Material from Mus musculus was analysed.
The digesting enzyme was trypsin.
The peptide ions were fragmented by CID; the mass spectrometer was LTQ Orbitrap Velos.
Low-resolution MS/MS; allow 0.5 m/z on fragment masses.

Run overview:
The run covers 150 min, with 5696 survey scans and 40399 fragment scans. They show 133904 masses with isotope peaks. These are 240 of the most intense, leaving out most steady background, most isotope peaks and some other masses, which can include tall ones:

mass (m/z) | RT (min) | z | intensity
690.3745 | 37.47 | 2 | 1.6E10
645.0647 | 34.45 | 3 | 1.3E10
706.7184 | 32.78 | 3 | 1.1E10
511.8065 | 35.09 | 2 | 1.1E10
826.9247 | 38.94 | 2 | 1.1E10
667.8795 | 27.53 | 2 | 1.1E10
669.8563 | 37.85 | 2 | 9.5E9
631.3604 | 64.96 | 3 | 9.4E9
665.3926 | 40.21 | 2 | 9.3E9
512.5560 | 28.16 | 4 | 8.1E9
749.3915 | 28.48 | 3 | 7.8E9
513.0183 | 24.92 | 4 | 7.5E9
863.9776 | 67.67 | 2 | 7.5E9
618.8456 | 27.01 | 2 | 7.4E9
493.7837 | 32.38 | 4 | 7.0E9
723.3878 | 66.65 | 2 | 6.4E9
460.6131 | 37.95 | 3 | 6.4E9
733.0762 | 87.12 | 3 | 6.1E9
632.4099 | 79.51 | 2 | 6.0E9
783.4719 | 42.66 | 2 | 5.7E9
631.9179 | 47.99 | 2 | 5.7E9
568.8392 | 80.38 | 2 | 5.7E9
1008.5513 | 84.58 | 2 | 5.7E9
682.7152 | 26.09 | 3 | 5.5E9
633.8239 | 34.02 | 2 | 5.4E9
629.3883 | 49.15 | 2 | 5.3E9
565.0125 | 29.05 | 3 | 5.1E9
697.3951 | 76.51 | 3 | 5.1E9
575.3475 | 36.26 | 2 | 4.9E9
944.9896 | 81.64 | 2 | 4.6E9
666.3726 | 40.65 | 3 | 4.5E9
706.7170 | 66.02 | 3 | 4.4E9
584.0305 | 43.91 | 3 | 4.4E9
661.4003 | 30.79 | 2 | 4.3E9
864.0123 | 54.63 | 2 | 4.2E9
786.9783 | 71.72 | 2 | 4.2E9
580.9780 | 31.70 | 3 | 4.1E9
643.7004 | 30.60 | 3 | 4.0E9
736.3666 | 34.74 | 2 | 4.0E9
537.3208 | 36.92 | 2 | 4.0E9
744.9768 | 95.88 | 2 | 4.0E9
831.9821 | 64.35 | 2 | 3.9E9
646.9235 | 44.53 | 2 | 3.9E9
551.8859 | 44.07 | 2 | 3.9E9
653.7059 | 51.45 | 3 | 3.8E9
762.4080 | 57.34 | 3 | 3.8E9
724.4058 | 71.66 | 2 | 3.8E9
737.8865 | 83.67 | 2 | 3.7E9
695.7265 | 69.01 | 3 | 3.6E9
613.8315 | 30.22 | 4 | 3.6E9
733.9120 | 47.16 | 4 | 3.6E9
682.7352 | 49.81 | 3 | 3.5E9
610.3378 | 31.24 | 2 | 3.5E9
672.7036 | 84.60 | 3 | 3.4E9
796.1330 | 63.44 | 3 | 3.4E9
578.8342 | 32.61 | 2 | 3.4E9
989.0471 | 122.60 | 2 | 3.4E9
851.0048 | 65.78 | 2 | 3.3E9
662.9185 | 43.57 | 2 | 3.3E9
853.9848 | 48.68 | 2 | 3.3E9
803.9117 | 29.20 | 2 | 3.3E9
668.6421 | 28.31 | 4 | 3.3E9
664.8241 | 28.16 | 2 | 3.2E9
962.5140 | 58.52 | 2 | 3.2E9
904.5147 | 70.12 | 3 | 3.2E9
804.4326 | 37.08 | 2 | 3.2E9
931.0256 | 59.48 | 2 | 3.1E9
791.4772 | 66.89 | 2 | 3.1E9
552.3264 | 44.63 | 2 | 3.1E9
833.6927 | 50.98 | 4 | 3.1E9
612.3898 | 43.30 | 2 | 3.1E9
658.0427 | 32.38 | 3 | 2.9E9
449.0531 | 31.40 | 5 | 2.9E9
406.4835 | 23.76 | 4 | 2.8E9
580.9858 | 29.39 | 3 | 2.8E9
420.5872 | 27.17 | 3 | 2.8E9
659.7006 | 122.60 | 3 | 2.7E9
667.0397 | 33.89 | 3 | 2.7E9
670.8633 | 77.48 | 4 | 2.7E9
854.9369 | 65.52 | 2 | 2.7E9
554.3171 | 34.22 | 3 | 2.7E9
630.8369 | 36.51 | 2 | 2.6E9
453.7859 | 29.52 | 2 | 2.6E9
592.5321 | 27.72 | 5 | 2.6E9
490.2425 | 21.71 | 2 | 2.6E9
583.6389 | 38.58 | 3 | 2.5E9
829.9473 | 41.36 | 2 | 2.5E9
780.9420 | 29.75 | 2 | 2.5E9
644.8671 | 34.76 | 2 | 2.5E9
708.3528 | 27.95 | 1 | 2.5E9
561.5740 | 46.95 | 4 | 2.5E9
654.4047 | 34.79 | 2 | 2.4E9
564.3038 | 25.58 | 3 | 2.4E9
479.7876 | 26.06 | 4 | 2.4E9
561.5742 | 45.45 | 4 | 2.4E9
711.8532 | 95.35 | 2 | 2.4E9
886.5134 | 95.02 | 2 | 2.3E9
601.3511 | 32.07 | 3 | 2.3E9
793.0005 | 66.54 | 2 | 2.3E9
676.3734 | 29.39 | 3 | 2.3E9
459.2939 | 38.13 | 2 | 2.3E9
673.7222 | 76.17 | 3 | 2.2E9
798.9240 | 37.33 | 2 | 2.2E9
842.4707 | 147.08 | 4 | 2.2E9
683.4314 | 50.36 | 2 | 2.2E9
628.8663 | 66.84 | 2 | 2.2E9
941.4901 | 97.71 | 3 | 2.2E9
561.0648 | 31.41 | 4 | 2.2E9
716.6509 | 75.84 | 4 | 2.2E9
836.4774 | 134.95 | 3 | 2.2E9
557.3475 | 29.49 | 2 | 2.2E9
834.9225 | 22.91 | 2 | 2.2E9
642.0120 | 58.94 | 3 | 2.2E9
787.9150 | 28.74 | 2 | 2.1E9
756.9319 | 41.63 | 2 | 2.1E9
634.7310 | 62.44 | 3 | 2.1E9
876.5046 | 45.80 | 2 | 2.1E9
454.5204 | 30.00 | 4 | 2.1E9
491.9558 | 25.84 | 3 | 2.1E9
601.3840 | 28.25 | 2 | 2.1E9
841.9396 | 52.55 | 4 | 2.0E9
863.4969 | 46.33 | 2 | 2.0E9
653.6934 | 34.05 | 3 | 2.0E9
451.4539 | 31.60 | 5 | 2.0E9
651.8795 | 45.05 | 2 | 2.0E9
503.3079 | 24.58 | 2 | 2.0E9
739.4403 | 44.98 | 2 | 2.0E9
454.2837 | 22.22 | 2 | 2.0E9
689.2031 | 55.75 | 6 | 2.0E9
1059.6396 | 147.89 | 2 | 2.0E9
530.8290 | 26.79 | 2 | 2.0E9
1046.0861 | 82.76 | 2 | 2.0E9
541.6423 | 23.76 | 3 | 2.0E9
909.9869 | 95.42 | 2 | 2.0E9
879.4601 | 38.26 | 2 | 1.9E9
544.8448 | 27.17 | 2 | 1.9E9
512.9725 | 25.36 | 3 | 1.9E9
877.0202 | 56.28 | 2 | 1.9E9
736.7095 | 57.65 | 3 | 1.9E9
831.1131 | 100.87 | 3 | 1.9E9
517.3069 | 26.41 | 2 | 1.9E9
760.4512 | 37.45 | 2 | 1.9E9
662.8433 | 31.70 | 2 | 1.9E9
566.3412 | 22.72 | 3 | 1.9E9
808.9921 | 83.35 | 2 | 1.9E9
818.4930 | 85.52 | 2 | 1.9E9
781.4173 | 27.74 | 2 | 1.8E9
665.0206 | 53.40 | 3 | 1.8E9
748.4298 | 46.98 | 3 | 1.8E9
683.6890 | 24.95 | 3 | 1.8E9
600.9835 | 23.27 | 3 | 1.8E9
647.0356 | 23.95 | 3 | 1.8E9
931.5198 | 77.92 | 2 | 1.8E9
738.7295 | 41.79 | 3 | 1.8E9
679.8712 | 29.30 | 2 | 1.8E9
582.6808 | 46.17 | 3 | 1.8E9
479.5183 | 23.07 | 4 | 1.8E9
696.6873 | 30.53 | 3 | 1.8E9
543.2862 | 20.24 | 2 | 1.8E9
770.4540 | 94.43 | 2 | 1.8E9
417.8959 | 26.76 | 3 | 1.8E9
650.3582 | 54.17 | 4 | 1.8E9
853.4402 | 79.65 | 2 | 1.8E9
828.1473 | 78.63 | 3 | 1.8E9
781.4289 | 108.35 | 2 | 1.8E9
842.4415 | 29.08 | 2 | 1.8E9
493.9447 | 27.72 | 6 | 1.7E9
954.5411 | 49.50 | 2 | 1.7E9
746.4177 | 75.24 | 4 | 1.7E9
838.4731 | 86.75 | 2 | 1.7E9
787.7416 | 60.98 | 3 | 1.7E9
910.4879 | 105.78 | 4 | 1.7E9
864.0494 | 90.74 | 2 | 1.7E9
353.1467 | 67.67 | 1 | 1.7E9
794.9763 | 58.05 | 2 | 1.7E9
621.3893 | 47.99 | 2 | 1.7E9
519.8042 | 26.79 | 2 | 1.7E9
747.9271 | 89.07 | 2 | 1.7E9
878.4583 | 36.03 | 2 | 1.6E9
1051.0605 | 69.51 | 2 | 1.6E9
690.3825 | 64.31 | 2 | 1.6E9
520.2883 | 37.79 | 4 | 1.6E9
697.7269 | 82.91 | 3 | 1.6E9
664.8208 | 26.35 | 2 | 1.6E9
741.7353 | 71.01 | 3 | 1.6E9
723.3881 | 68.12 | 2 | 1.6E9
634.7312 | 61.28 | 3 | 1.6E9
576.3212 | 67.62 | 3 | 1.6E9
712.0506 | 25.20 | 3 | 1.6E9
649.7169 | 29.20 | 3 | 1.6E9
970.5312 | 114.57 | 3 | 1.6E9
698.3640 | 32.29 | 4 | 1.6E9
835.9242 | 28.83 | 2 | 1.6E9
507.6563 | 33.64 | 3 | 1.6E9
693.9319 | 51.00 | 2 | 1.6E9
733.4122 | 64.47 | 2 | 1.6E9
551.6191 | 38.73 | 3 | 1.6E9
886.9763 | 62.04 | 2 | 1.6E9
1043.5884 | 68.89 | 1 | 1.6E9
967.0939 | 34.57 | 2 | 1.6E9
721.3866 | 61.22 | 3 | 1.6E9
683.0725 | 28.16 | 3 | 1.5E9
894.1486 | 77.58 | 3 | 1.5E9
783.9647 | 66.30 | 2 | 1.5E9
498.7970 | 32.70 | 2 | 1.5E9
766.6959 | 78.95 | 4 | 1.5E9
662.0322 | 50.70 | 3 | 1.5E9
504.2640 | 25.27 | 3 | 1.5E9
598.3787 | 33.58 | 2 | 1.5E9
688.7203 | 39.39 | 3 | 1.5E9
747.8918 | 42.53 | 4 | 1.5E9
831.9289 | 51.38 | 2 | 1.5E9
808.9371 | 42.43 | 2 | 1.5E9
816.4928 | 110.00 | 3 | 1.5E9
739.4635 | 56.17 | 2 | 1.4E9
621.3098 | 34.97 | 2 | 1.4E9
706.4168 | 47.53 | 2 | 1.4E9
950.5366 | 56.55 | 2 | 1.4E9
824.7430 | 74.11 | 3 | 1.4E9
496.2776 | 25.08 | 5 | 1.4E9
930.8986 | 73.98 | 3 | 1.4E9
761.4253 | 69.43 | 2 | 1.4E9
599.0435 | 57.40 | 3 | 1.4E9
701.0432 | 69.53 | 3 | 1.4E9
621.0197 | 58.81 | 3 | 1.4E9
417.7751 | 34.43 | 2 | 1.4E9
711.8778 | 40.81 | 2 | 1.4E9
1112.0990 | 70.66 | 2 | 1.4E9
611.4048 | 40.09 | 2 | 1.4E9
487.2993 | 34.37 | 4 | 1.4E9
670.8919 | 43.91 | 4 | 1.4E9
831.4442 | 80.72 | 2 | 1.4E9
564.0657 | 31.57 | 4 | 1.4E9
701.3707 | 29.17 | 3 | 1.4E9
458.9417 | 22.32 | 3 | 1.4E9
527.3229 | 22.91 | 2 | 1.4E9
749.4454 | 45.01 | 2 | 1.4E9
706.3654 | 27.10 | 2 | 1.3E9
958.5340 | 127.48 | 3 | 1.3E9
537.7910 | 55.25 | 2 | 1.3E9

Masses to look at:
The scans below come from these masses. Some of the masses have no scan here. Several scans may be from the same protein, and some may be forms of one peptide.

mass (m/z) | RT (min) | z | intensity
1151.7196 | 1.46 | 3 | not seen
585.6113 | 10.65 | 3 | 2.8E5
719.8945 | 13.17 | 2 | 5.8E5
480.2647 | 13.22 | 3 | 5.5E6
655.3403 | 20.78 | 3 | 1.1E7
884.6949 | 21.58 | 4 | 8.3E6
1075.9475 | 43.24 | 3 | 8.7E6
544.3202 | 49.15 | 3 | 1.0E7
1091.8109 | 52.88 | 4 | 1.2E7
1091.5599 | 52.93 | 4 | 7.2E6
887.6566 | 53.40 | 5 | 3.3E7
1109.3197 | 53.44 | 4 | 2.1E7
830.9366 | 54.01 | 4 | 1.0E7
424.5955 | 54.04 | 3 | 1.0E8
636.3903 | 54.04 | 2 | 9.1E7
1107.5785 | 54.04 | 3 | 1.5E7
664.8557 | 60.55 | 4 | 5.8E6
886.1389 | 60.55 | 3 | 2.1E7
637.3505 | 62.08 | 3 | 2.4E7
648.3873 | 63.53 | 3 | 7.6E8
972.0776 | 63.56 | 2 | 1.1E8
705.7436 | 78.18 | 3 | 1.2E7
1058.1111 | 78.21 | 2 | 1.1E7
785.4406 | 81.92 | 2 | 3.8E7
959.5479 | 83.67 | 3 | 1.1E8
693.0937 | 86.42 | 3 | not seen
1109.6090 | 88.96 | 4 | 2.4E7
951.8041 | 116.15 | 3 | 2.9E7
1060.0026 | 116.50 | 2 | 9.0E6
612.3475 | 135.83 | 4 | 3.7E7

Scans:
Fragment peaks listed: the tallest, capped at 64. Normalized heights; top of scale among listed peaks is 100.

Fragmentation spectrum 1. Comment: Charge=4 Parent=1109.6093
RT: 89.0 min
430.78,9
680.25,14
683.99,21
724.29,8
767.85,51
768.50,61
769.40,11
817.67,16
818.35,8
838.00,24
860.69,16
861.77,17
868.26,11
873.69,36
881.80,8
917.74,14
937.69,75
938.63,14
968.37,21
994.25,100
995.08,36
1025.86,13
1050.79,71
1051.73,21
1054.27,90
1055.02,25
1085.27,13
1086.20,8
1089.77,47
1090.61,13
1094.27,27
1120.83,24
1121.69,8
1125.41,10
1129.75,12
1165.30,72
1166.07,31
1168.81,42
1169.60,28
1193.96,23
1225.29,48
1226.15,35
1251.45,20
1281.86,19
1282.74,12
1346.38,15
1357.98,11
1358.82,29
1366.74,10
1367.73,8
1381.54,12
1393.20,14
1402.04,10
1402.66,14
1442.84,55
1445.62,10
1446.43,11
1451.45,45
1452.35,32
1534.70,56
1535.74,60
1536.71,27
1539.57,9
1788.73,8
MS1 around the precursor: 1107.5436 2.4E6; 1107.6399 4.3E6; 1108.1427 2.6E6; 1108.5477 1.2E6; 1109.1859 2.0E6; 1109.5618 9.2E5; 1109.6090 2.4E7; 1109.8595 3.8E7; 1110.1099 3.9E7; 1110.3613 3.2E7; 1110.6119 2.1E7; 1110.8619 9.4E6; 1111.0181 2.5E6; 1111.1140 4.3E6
Fragment annotation: b17(2+) at 994.25, y18(2+) at 1054.27, b16(2+) at 937.69, b21(2+) at 1165.30, b18(2+) at 1050.79, b29(2+) at 1535.74, y12 at 1534.70, y12(2+) at 767.85, y22(2+) at 1225.29, y19(2+) at 1089.77, b27(2+) at 1451.45, y21(2+) at 1168.81, b15(2+) at 873.69, b10 at 1358.82, b19(2+) at 1094.27, b14(2+) at 838.00, b20-18(2+) or y33-18(3+) at 1120.83, b22(2+) at 1193.96, y16(2+) at 968.37, y10(2+) at 683.99, b23(2+) at 1251.45, y23(2+) at 1281.86, b4 at 860.69, y15(2+) at 917.74, b10(2+) at 680.25, b19-18(2+) at 1085.27, b7 or b20(2+) at 1129.75, y25(2+) at 1381.54, b26(2+) at 1402.04, y27(2+) or b11 at 1445.62, y20(2+) at 1125.41, y10 at 1366.74, y29(2+) at 1539.57, b4(2+) at 430.78, y35(2+) at 1788.73, y10 13C at 1367.73
Potential peptides:
- [+229.1629]-TK[+229.1629]GDTPASAASTGAAQIISAAGDTLSVPAPAVQHEDTIK[+229.1629] - 0.99

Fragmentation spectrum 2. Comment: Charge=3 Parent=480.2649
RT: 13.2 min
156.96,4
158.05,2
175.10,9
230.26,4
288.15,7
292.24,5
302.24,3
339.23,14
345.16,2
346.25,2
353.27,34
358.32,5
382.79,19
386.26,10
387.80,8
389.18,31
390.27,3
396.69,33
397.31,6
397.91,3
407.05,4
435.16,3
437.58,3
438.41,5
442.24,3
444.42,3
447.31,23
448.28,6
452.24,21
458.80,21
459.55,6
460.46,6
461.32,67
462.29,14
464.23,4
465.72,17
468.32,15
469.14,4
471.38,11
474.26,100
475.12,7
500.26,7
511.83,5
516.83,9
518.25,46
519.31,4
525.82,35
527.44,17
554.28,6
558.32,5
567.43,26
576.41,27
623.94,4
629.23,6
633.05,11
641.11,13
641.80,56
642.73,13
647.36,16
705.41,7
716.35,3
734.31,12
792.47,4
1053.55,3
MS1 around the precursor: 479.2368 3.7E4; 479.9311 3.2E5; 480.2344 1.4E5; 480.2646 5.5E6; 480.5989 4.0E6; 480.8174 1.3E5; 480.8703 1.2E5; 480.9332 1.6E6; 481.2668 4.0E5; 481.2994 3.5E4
Fragment annotation: prec-18(3+) at 474.26, b6(2+) at 461.32, y4 at 518.25, b7(2+) at 525.82, b4(2+) at 353.27, b5(2+) at 396.69, y3 at 389.18, b8(2+) at 576.41, b8-18(2+) at 567.43, b6-18(2+) at 452.24, y9(2+) at 527.44, y5 at 647.36, y6 at 734.31, b9(2+) at 633.05, b1 at 386.26, b7-18(2+) at 516.83, y1 at 175.10, y2 at 288.15, b4 at 705.41, y4-18 at 500.26, a1 at 358.32, y4 13C at 519.31, b5 at 792.47, y3 13C at 390.27, y6-18 at 716.35, y9 at 1053.55
Potential peptides:
- [+229.1629]-RGVYSEETLR - 0.90

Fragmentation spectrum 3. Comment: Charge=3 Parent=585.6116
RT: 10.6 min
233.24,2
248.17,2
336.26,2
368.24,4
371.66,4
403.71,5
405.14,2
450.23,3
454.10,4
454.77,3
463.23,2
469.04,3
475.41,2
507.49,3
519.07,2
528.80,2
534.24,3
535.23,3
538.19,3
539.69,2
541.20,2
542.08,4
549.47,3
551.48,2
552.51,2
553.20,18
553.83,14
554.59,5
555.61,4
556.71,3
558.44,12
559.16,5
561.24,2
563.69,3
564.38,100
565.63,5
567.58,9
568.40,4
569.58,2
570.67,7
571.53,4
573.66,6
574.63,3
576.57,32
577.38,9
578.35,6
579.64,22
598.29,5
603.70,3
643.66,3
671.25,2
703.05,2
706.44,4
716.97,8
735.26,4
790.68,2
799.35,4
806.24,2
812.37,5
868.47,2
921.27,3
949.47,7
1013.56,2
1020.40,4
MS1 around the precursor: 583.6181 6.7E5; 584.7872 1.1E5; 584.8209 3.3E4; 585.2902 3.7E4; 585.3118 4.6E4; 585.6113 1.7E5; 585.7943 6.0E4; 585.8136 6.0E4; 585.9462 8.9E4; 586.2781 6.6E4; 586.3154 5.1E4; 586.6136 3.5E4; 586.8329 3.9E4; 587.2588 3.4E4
Fragment annotation: b6 at 949.47, y6(2+) at 403.71, y4 at 598.29, b4 at 706.44, b2 at 450.23
Potential peptides:
- [+229.1629]-GYQQQDAHEFM[+15.9949]R - 0.99

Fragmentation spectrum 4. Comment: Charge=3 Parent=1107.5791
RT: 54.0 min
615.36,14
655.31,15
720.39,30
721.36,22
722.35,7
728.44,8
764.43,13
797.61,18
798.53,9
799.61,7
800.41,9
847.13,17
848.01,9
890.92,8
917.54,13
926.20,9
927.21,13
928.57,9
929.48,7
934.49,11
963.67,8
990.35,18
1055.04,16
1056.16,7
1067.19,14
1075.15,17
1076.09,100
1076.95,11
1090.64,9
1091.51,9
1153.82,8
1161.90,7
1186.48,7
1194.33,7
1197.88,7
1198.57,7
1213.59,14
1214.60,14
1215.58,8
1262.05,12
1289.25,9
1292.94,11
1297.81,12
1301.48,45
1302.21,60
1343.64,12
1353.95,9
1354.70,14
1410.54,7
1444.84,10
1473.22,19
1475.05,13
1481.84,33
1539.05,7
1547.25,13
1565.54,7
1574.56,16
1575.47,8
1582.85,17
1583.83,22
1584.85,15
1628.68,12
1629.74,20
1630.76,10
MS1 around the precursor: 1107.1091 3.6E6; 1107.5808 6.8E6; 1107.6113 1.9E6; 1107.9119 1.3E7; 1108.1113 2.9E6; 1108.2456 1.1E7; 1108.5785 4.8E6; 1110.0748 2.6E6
Fragment annotation: y23(2+) at 1301.48, b6 at 720.39, y28(2+) at 1473.22, b17(2+) at 990.35, b13(2+) at 797.61, b14(2+) at 847.13, y5 at 615.36, y11 at 1213.59, b22(2+) at 1262.05, y15 at 1628.68, b16(2+) at 926.20, b24(2+) at 1353.95, y6 at 728.44, b15(2+) at 890.92, b20(2+) at 1161.90, b25(2+) at 1410.54, b21(2+) at 1197.88
Potential peptides:
- [+229.1629]-FGGGGDAGSK[+229.1629]GPM[+15.9949]VSAQESQAQAILQQAR - 0.99

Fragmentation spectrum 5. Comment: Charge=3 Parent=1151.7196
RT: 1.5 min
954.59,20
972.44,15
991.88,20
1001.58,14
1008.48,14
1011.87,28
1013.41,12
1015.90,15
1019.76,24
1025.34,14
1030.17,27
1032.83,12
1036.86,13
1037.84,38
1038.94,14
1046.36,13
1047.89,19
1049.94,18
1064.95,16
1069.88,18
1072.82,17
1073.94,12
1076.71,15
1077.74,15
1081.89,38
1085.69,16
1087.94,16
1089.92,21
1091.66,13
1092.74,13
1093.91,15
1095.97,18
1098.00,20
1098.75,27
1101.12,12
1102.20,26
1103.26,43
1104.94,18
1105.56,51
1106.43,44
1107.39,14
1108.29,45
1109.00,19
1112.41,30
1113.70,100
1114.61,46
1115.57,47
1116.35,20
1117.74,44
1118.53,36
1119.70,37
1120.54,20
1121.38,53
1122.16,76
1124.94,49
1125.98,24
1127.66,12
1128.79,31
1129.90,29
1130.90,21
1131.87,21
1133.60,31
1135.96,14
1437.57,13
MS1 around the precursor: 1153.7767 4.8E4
Fragment annotation: no assignments
Potential peptides: no peptide assigned

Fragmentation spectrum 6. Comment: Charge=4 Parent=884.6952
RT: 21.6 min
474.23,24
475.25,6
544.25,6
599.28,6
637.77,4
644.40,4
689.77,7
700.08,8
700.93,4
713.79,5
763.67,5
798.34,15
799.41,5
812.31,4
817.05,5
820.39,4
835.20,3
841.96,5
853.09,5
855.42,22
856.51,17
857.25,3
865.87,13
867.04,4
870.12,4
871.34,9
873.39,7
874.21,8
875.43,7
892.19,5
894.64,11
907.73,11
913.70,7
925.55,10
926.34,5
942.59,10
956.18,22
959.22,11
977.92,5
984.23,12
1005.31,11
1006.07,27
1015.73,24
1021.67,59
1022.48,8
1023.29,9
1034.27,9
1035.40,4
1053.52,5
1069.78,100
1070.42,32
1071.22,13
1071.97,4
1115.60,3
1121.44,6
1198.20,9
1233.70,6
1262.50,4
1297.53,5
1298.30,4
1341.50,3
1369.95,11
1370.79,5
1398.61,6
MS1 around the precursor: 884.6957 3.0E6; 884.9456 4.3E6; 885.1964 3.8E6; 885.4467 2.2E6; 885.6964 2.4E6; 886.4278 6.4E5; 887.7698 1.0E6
Fragment annotation: b20(2+) at 1069.78, y12 at 1070.42, y4 at 474.23, b17(2+) at 956.18, y9 at 855.42, y8 at 798.34, b28(2+) at 1369.95, y10 at 942.59, y10-17 at 925.55, b23(2+) at 1198.20, b19(2+) at 1034.27, y16(2+) at 700.08, y16 at 1398.61, b24(2+) at 1233.70, b5 at 599.28, y4 13C at 475.25, y8 13C at 799.41, y12-17 at 1053.52, y6 at 644.40
Potential peptides:
- [+229.1629]-GPSGAP[+15.9949]GP[+15.9949]DGNK[+229.1629]GEAGAVGAP[+15.9949]GSAGASGPGGLP[+15.9949]GER - 0.45
- [+229.1629]-GP[+15.9949]SGAP[+15.9949]GPDGNK[+229.1629]GEAGAVGAP[+15.9949]GSAGASGPGGLP[+15.9949]GER - 0.20
These differ only in where the modification sits.

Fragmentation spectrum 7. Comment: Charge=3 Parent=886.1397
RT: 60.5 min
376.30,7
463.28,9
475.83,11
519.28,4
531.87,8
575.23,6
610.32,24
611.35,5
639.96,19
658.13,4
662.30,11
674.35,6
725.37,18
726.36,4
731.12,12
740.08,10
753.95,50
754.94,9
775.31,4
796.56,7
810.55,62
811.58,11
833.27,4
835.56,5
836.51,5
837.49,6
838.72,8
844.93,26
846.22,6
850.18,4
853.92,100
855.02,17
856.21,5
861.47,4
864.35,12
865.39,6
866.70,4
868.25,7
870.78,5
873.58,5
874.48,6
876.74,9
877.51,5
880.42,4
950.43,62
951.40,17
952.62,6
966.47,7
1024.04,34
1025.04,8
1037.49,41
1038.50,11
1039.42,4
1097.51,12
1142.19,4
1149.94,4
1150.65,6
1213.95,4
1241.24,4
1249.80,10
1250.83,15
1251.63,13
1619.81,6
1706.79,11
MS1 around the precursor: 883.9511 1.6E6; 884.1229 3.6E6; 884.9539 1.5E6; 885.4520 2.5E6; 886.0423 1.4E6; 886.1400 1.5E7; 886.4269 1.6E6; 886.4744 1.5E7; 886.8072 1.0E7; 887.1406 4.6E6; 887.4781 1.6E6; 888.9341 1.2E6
Fragment annotation: b11(2+) at 853.92, y6 at 950.43, b10(2+) at 810.55, b9(2+) at 753.95, y7 at 1037.49, b14(2+) at 1024.04, b11-18(2+) at 844.93, y3 at 610.32, b8(2+) at 639.96, y4 at 725.37, y6 13C at 951.40, b15(2+) at 1097.51, y6(2+) at 475.83, y7 13C at 1038.50, b11 at 1706.79, y2 at 463.28, b6(2+) at 531.87, y1 at 376.30, b13(2+) at 966.47, y8 at 1150.65, b10 at 1619.81, y3 13C at 611.35, y4 13C at 726.36, y7(2+) at 519.28, y12(2+) at 833.27
Potential peptides:
- [+229.1629]-AK[+229.1629]EFGASEC[+125.0477]ISPQDFSK[+229.1629] - 0.99

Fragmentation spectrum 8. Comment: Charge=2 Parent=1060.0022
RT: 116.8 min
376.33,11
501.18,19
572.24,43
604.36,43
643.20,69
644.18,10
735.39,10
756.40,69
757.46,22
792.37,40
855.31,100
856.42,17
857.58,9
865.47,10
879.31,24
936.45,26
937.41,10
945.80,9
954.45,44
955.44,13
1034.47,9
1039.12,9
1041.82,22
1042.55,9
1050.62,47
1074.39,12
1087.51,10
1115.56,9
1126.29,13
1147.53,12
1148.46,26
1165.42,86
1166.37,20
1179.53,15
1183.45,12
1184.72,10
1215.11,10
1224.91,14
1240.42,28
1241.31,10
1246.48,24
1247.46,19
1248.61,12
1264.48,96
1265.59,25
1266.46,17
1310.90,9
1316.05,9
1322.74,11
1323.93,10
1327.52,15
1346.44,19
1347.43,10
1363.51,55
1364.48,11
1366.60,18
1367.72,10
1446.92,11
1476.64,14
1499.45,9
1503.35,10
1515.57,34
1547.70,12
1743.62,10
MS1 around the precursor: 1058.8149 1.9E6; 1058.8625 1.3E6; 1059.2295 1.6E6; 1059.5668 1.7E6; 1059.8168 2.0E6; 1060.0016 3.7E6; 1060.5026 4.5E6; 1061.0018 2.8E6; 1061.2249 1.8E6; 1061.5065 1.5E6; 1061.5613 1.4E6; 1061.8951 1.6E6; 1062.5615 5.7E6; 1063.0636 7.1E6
Fragment annotation: b8 at 855.31, y9 at 1264.48, y8 at 1165.42, b7 at 756.40, b6 at 643.20, y10 at 1363.51, b9 at 954.45, b5 at 572.24, y2 at 604.36, y4 at 792.37, b15 at 1515.57, b12 at 1240.42, y8-17 at 1148.46, y6 at 936.45, y9 13C at 1265.59, y5 at 879.31, y9-18 at 1246.48, b7 13C at 757.46, y8 13C at 1166.37, y9-18 13C at 1247.46, b4 at 501.18, b14-18 at 1366.60, b8 13C at 856.42, b13 at 1327.52, y11 at 1476.64, b9 13C at 955.44, y12 at 1547.70, b11 at 1183.45, y8-18 at 1147.53, y1 at 376.33, y10 13C at 1364.48, y6 13C at 937.41, b16 at 1743.62, y3 at 735.39, b14-18 13C at 1367.72, b6 13C at 644.18, b12 13C at 1241.31
Potential peptides:
- [+42.0106]-DDDIAALVVDNGSGMC[+125.0477]K[+229.1629] - 0.99

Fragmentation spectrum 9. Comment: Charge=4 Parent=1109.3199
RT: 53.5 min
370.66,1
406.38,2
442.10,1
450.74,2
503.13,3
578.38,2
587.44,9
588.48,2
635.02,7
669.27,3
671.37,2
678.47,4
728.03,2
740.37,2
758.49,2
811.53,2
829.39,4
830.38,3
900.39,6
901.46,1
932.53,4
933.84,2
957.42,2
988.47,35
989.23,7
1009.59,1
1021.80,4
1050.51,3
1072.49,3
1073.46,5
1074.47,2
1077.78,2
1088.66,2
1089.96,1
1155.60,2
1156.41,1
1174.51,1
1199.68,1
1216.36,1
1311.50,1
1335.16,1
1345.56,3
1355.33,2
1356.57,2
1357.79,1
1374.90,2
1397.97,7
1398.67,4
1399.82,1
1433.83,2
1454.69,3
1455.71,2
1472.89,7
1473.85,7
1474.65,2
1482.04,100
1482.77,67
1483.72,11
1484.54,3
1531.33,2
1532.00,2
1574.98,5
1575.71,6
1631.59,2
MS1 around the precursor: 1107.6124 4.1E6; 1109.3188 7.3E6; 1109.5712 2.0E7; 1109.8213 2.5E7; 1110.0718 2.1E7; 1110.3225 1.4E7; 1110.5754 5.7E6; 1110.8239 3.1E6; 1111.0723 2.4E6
Fragment annotation: y22(2+) at 1482.04, y7 at 988.47, b11(2+) at 587.44, y20(2+) at 1397.97, b8 at 900.39, y24(2+) at 1574.98, b7 at 829.39, b10 at 1072.49, b14-18 at 1454.69, b7 13C at 830.38, y9 at 1345.56, b3 at 503.13, y23(2+) at 1531.33, b5 at 671.37, b11-18 at 1155.60, b6-18 at 740.37, b9 at 957.42, b14-18 13C at 1455.71, b8 13C at 901.46, b11-18 13C at 1156.41
Potential peptides:
- [+229.1629]-GDTPASAAGDTLSVPAPAVQHEDTIK[+229.1629]TEC[+125.0477]PNTNEGK[+229.1629] - 0.90

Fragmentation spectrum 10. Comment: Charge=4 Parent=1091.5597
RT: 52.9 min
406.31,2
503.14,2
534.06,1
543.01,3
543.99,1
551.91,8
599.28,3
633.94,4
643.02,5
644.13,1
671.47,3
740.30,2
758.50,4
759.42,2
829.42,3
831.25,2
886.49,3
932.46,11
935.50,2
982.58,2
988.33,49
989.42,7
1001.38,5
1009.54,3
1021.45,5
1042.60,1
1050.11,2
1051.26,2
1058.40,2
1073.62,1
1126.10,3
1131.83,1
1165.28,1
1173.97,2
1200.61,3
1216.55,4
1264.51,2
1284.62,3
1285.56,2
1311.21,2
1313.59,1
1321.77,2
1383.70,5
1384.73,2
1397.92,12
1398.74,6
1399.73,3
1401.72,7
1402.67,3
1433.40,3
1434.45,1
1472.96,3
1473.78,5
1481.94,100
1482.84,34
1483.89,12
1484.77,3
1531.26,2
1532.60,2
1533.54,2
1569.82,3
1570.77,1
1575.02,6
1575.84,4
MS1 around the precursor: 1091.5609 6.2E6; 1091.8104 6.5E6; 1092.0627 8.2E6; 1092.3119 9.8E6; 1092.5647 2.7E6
Fragment annotation: y22(2+) at 1481.94, y7 or y22(3+) at 988.33, y20(2+) at 1397.92, y20(3+) at 932.46, b13 at 1401.72, b13-18 at 1383.70, b9 at 1001.38, y8 at 1216.55, b6 at 758.50, b5 at 671.47, y21(2+) at 1433.40, b13 13C at 1402.67, b12-18 at 1284.62, b7 at 829.42, b15 at 1569.82, y13(2+) at 1009.54, b8 at 886.49, y23(2+) at 1531.26, b13-18 13C at 1384.73, b12-18 13C at 1285.56, b6 13C at 759.42, b15 13C at 1570.77
Potential peptides:
- [+229.1629]-GDTPASAGDTLSVPAPAVQHEDTIK[+229.1629]TEC[+125.0477]PNTNEGK[+229.1629] - 0.99

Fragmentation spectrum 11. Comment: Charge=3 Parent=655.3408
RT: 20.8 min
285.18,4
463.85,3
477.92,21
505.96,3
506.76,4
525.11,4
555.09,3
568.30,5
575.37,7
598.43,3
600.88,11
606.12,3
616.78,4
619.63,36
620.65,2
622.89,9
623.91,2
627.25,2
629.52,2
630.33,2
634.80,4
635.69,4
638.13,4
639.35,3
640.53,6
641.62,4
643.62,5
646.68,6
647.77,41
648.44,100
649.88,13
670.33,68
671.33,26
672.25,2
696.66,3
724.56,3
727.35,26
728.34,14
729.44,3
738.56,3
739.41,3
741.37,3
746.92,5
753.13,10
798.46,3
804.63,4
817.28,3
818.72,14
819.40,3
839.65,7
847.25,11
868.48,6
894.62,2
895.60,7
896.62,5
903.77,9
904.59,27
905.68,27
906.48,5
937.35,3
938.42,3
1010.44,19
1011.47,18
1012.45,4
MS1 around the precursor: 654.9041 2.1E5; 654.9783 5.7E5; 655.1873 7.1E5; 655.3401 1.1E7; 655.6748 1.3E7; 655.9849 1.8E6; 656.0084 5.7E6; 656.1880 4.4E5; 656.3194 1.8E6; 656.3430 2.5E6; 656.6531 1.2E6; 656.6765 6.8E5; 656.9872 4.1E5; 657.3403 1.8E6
Fragment annotation: b5 at 670.33, y13(2+) at 647.77, b11(2+) at 619.63, b5 13C at 671.33, y7 at 727.35, b8(2+) at 477.92, y10 at 1010.44, b15(2+) at 818.72, y7 13C at 728.34, b16(2+) at 847.25, b14(2+) at 753.13, y10(2+) at 505.96, b6 at 741.37, b7 at 798.46, y6 at 630.33
Potential peptides:
- [+229.1629]-GPNGDAGRPGEPGLMGPR - 0.99

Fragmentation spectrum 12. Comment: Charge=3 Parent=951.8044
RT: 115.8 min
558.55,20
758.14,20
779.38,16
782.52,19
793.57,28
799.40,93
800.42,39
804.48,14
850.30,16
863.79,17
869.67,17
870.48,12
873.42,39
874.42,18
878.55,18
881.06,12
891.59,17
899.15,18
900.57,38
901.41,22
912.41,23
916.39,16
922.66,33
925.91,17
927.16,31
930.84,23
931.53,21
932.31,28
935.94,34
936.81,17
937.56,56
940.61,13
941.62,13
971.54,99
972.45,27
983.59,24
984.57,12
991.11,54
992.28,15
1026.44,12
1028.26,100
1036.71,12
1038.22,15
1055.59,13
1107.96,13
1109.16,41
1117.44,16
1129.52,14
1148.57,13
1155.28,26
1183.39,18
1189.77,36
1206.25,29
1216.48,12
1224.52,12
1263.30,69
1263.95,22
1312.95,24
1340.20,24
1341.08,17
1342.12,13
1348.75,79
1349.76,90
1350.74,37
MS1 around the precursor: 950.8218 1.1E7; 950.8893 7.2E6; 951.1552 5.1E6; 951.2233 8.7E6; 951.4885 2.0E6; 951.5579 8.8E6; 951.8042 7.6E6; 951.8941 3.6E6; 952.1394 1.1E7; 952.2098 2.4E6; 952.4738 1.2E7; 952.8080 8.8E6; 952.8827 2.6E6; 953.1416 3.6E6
Fragment annotation: b16(2+) at 1028.26, b15(2+) at 971.54, y7 at 799.40, y22(2+) at 1263.30, y18(2+) at 991.11, y7 13C at 800.42, b5 at 873.42, b13(2+) at 900.57, b19(2+) at 1189.77, b14(2+) at 935.94, b14-18(2+) at 927.16, y21(2+) at 1206.25, b11(2+) at 793.57, y9 at 983.59, b22(2+) at 1340.20, y8 at 912.41, b5 13C at 874.42, b13-18(2+) at 891.59, y9 13C at 984.57
Potential peptides:
- [+229.1629]-VNC[+125.0477]SDNEFTQALTAAIPPESLTR + a sodium ion in place of a proton (+21.982 Da) (site open) - 0.40

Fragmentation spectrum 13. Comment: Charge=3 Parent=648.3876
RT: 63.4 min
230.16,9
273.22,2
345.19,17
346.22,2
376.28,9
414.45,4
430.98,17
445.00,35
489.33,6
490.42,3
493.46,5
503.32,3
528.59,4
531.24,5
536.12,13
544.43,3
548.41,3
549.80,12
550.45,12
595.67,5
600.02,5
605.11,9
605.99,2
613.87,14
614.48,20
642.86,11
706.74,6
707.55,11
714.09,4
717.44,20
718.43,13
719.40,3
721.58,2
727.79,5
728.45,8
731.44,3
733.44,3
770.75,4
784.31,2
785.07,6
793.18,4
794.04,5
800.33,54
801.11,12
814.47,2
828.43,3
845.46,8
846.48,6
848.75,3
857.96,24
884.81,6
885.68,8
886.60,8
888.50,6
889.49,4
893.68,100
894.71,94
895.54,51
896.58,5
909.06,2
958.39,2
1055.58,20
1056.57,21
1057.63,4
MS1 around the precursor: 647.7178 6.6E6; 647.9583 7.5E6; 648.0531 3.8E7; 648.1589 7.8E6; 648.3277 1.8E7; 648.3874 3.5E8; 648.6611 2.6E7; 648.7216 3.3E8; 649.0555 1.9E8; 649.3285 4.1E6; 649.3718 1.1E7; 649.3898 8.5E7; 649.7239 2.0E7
Fragment annotation: y8(2+) at 800.33, b3(2+) at 445.00, y6 at 1055.58, y3 at 717.44, b1 at 345.19, b6(2+) at 613.87, b5(2+) at 549.80, y1 at 376.28, y4 at 845.46, y2 at 489.33, y4 13C at 846.48, b3 at 888.50, b7(2+) at 727.79, b4(2+) at 493.46, b2 at 531.24, b3 13C at 889.49, y4-17 at 828.43, a2 at 503.32, y2 13C at 490.42
Potential peptides:
- [+229.1629]-DWK[+229.1629]PLQC[+125.0477]LK[+229.1629] - 0.99

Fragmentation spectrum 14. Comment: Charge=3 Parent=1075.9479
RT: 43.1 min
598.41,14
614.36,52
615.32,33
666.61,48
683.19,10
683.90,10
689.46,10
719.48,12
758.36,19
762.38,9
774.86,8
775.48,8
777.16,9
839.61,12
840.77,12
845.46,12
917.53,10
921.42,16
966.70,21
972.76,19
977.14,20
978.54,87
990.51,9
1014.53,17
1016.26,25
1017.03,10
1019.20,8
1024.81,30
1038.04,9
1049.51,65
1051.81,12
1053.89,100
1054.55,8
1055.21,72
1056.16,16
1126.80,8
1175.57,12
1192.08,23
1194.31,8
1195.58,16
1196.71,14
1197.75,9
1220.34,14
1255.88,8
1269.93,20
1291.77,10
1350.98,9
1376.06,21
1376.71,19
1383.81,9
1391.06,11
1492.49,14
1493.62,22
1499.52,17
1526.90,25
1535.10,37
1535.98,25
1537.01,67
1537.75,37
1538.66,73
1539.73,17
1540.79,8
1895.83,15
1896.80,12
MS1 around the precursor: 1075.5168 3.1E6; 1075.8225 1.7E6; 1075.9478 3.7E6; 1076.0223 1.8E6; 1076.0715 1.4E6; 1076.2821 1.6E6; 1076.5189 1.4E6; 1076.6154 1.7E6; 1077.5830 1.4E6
Fragment annotation: y8(2+) at 666.61, y15(2+) at 1016.26, y14(2+) at 966.70, b7 at 1195.58, b7 13C at 1196.71, b7(2+) at 598.41, y6 at 845.46, y20(2+) at 1291.77, y4 at 689.46, b15(2+) at 1126.80, b11(2+) at 775.48
Potential peptides:
- [+229.1629]-GK[+229.1629]FTTSDVAAIETDK[+229.1629]EGVQNAK[+229.1629] - 0.90

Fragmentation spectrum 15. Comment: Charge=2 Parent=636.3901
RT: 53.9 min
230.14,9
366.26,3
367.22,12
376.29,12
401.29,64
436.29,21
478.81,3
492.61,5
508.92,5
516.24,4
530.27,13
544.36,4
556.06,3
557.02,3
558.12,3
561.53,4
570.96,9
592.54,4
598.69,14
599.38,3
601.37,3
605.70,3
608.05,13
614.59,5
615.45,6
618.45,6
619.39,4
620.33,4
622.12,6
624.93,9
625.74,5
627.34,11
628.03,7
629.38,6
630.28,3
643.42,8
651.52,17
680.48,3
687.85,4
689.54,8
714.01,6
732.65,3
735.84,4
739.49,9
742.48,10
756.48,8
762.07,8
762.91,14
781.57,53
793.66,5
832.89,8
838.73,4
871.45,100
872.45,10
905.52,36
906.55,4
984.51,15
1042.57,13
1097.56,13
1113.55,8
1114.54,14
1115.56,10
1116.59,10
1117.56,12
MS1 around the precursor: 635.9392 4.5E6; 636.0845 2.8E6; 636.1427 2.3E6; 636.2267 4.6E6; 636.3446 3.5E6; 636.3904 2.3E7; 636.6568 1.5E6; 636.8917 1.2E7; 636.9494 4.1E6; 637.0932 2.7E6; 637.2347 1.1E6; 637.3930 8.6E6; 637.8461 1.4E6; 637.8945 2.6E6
Fragment annotation: b5 at 871.45, y3 at 401.29, y7 at 905.52, b5(2+) at 436.29, b6 at 984.51, b2 at 530.27, b7 at 1097.56, b1 at 367.22, prec-18(2+) at 627.34, y6 at 742.48, b5 13C at 872.45, b3 at 643.42, b4 at 756.48, a3 at 615.45, y5 at 629.38, y7 13C at 906.55, y4 at 516.24
Potential peptides:
- [+229.1629]-HYILDLLR - 0.99

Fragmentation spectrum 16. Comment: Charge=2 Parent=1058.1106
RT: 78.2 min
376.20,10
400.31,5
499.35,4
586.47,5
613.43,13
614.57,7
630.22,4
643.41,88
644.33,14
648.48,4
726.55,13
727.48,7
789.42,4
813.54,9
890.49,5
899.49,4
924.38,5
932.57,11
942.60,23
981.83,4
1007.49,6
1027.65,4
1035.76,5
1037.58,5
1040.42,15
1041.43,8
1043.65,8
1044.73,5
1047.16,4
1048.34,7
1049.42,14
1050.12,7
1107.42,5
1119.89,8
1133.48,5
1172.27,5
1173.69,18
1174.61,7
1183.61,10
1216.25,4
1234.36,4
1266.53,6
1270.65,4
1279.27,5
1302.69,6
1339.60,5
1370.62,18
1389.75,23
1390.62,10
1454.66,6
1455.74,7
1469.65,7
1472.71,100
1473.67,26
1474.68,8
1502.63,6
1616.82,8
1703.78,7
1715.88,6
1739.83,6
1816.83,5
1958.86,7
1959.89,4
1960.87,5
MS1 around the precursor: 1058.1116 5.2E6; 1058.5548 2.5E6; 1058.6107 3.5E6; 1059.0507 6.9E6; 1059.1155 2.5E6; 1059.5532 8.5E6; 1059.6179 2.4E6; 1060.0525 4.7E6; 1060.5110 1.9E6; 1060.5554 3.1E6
Fragment annotation: b12 at 1472.71, y4 at 643.41, b12 13C at 1473.67, b7 at 942.60, y11 at 1389.75, y9 at 1173.69, prec-18(2+) at 1049.42, y4 13C at 644.33, b5 at 726.55, b4 at 613.43, y7 at 932.57, y11 13C at 1390.62, b9 at 1183.61, y1 at 376.20, b6 at 813.54, y8-17 at 1043.65, y13 at 1616.82, y9 13C at 1174.61, b5 13C at 727.48, b12-17 at 1455.74, y10 at 1302.69, y14 at 1715.88, b15 at 1739.83, b2 at 400.31, y3 at 586.47, b8-18 at 1037.58, y8-17 13C at 1044.73, b3 at 499.35, b10 at 1270.65, a8 at 1027.65
Potential peptides:
- [+229.1629]-GIVNLSELQSSDGPLK[+229.1629] - 0.99

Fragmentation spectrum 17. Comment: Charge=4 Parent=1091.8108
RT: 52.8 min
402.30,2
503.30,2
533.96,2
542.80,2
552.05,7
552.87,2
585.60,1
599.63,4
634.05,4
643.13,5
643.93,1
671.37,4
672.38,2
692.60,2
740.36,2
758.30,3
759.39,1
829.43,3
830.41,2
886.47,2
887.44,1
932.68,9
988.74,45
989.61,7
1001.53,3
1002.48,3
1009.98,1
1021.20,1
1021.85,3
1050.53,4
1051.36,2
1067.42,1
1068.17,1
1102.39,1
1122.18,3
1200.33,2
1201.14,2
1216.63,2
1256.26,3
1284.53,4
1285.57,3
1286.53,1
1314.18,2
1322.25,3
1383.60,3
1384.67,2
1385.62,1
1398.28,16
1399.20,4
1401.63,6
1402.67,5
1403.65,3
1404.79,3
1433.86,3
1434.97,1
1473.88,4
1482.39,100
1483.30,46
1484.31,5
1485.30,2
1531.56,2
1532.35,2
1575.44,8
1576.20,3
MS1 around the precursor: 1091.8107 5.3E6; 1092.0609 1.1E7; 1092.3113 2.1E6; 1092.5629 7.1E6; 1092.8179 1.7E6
Against scan 10, the neutral mass is about 1.00 Da heavier. Recurring here: scan 10's b6, b7, b9, b13, y20(2+), y20(3+), y21(2+) and y22(2+).
Fragment annotation: y22(2+) at 1482.39, y22(3+) at 988.74, y20(2+) at 1398.28, y20(3+) at 932.68, y24(2+) at 1575.44, b13 at 1401.63, b13 13C at 1402.67, b5 at 671.37, b6 at 758.30, b7 at 829.43, y21(2+) at 1433.86, b9 at 1001.53, b6-18 at 740.36, b2 at 402.30, b3 at 503.30, b5 13C at 672.38, b7 13C at 830.41, b6 13C at 759.39
Potential peptides:
- [+229.1629]-GDTPASAGDTLSVPAPAVQHEDTIK[+229.1629]TEC[+125.0477]PN[+0.9840]TNEGK[+229.1629] - 0.60
- [+229.1629]-GDTPASAGDTLSVPAPAVQHEDTIK[+229.1629]TEC[+125.0477]PNTN[+0.9840]EGK[+229.1629] - 0.15
- [+229.1629]-GDTPASAGDTLSVPAPAVQ[+0.9840]HEDTIK[+229.1629]TEC[+125.0477]PNTNEGK[+229.1629] - 0.10
These differ only in where the modification sits.

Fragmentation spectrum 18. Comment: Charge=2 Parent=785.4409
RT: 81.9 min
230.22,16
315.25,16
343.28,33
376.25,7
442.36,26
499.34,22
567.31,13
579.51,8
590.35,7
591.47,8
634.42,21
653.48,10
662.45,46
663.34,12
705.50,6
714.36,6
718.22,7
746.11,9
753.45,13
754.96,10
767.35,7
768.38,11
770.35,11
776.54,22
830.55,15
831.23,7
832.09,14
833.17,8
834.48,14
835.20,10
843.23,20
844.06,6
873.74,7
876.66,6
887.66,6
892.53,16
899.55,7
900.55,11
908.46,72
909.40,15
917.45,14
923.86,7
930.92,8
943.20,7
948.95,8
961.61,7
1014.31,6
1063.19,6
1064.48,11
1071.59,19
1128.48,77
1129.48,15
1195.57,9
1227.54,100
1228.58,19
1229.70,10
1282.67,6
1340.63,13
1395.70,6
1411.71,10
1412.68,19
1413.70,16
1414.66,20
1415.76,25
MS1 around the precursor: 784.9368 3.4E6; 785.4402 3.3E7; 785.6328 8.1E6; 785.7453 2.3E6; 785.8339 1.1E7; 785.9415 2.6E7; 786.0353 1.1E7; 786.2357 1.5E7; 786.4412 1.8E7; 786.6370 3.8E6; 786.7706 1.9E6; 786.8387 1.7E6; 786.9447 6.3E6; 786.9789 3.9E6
Fragment annotation: y11 at 1227.54, y10 at 1128.48, y8 at 908.46, b4 at 662.45, b1 at 343.28, b2 at 442.36, prec-18(2+) at 776.54, b3 at 499.34, a4 at 634.42, y9 at 1071.59, y11 13C at 1228.58, a1 at 315.25, y8 13C at 909.40, y10 13C at 1129.48, b6 at 830.55, b7 at 917.45, b4 13C at 663.34, b8 at 1064.48, y5 at 653.48, b9 at 1195.57, b7-18 at 899.55, b11 at 1395.70, b10 at 1282.67
Potential peptides:
- [+229.1629]-IVGYPASFMSLR - 0.99

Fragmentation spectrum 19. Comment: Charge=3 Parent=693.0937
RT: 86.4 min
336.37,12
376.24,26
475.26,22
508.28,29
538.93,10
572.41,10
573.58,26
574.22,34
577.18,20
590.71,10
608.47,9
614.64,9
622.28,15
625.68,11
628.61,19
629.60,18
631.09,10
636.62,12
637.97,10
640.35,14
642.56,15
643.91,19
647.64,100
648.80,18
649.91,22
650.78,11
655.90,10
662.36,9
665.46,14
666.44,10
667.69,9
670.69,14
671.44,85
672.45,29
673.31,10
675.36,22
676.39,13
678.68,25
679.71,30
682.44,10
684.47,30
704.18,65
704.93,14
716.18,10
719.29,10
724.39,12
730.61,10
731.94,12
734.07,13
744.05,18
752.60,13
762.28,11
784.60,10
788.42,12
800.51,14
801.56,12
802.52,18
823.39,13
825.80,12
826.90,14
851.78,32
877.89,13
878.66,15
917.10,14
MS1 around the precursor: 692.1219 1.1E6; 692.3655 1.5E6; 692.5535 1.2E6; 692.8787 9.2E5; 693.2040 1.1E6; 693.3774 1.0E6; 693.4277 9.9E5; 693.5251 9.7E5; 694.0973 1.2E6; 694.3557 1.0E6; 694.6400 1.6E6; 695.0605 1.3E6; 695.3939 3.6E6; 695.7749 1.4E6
Fragment annotation: b9(2+) at 647.64, y4 at 671.44, b10(2+) at 704.18, y3 or y8(2+) at 574.22, b13(2+) at 851.78, y4 13C at 672.45, y1 at 376.24, y2 at 475.26, b11(2+) or y11-18(2+) at 752.60, y5 at 784.60
Potential peptides:
- [+229.1629]-RGLFINSEFLPVVK[+229.1629] - 0.99

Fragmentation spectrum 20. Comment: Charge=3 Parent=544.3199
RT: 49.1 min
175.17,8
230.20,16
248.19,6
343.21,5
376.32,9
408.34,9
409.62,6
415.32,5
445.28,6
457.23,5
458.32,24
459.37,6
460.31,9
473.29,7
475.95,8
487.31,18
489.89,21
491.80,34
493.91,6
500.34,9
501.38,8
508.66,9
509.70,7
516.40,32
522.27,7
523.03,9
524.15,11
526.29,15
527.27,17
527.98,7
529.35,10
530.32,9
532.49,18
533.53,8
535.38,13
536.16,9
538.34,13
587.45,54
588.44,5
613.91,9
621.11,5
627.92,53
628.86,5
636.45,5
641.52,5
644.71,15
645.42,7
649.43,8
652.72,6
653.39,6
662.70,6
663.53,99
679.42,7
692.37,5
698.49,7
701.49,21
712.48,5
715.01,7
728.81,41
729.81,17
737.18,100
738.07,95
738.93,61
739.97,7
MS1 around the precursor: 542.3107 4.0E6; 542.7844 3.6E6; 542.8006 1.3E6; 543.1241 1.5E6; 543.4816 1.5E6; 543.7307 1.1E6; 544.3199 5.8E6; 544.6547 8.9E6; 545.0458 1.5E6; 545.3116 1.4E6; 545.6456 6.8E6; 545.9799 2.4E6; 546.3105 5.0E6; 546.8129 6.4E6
Fragment annotation: b7(2+) at 663.53, y7(2+) at 587.45, b6(2+) at 627.92, b8(2+) at 728.81, b2 at 458.32, b4(2+) at 489.89, y8(2+) at 644.71, b3(2+) at 408.34, y1 at 175.17, y5 at 653.39, b2 13C at 459.37, b1 at 343.21
Potential peptides:
- [+229.1629]-IDK[+229.1629]YLYAMR - 0.99

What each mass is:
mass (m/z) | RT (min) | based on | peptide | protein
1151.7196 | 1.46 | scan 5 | not assigned | -
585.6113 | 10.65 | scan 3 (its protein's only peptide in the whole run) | [+229.1629]-GYQQQDAHEFM[+15.9949]R | Usp3 (rests on one peptide)
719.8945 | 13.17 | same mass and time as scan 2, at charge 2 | [+229.1629]-RGVYSEETLR | Immt
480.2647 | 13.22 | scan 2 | [+229.1629]-RGVYSEETLR | Immt
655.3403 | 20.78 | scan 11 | [+229.1629]-GPNGDAGRPGEPGLMGPR | Col1a2
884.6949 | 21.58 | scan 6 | [+229.1629]-GPSGAP[+15.9949]GP[+15.9949]DGNK[+229.1629]GEAGAVGAP[+15.9949]GSAGASGPGGLP[+15.9949]GER (only a guess) | Col1a2, if the peptide is right
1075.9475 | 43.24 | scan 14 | [+229.1629]-GK[+229.1629]FTTSDVAAIETDK[+229.1629]EGVQNAK[+229.1629] | Hk1
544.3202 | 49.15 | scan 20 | [+229.1629]-IDK[+229.1629]YLYAMR | Hk1
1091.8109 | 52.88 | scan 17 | [+229.1629]-GDTPASAGDTLSVPAPAVQHEDTIK[+229.1629]TEC[+125.0477]PN[+0.9840]TNEGK[+229.1629] (site uncertain) | a variant or close relative of Immt
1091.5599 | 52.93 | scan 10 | [+229.1629]-GDTPASAGDTLSVPAPAVQHEDTIK[+229.1629]TEC[+125.0477]PNTNEGK[+229.1629] | a variant or close relative of Immt
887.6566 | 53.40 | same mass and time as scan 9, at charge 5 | [+229.1629]-GDTPASAAGDTLSVPAPAVQHEDTIK[+229.1629]TEC[+125.0477]PNTNEGK[+229.1629] | a variant or close relative of Immt
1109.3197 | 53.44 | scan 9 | [+229.1629]-GDTPASAAGDTLSVPAPAVQHEDTIK[+229.1629]TEC[+125.0477]PNTNEGK[+229.1629] | a variant or close relative of Immt
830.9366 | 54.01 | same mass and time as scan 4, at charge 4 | [+229.1629]-FGGGGDAGSK[+229.1629]GPM[+15.9949]VSAQESQAQAILQQAR | Col5a1
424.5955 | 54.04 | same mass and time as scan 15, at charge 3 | [+229.1629]-HYILDLLR | Cluh
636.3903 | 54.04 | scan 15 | [+229.1629]-HYILDLLR | Cluh
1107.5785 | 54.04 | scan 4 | [+229.1629]-FGGGGDAGSK[+229.1629]GPM[+15.9949]VSAQESQAQAILQQAR | Col5a1
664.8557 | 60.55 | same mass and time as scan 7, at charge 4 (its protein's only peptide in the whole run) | [+229.1629]-AK[+229.1629]EFGASEC[+125.0477]ISPQDFSK[+229.1629] | Adh5 (rests on one peptide)
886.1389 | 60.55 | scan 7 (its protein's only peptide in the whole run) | [+229.1629]-AK[+229.1629]EFGASEC[+125.0477]ISPQDFSK[+229.1629] | Adh5 (rests on one peptide)
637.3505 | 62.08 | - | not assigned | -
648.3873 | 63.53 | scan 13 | [+229.1629]-DWK[+229.1629]PLQC[+125.0477]LK[+229.1629] | Cluh
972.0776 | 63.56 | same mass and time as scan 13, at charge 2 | [+229.1629]-DWK[+229.1629]PLQC[+125.0477]LK[+229.1629] | Cluh
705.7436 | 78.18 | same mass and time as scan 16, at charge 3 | [+229.1629]-GIVNLSELQSSDGPLK[+229.1629] | Pdss2
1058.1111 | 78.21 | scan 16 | [+229.1629]-GIVNLSELQSSDGPLK[+229.1629] | Pdss2
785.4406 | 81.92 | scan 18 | [+229.1629]-IVGYPASFMSLR | Pdss2
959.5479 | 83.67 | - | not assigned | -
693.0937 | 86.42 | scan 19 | [+229.1629]-RGLFINSEFLPVVK[+229.1629] | Anapc1
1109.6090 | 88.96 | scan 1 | [+229.1629]-TK[+229.1629]GDTPASAASTGAAQIISAAGDTLSVPAPAVQHEDTIK[+229.1629] | Immt
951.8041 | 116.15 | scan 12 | [+229.1629]-VNC[+125.0477]SDNEFTQALTAAIPPESLTR, carrying a sodium ion in place of a proton (+21.982 Da) at an undetermined site (only a guess) | Immt, if the peptide is right
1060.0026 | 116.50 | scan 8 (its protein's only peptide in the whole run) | [+42.0106]-DDDIAALVVDNGSGMC[+125.0477]K[+229.1629] | Actb (rests on one peptide)
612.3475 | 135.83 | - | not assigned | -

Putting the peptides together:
- Scans 1, 2, 9, 10 and 17: 4 peptides of MICOS complex subunit Mic60 (Immt, Q8CAQ8) or of its close relatives. Scan 12 may belong here too.
- Scans 13 and 15: 2 peptides of Clustered mitochondria protein homolog (Cluh, Q5SW19). These scans cover residues 208-216 and 561-568 of its 1315 residues.
- Scans 14 and 20: 2 peptides of Hexokinase-1 (Hk1, P17710). These scans cover residues 78-86 and 388-409 of its 974 residues.
- Scans 16 and 18: 2 peptides of All trans-polyprenyl-diphosphate synthase PDSS2 (Pdss2, Q33DR3). These scans cover residues 60-71 and 165-180 of its 401 residues.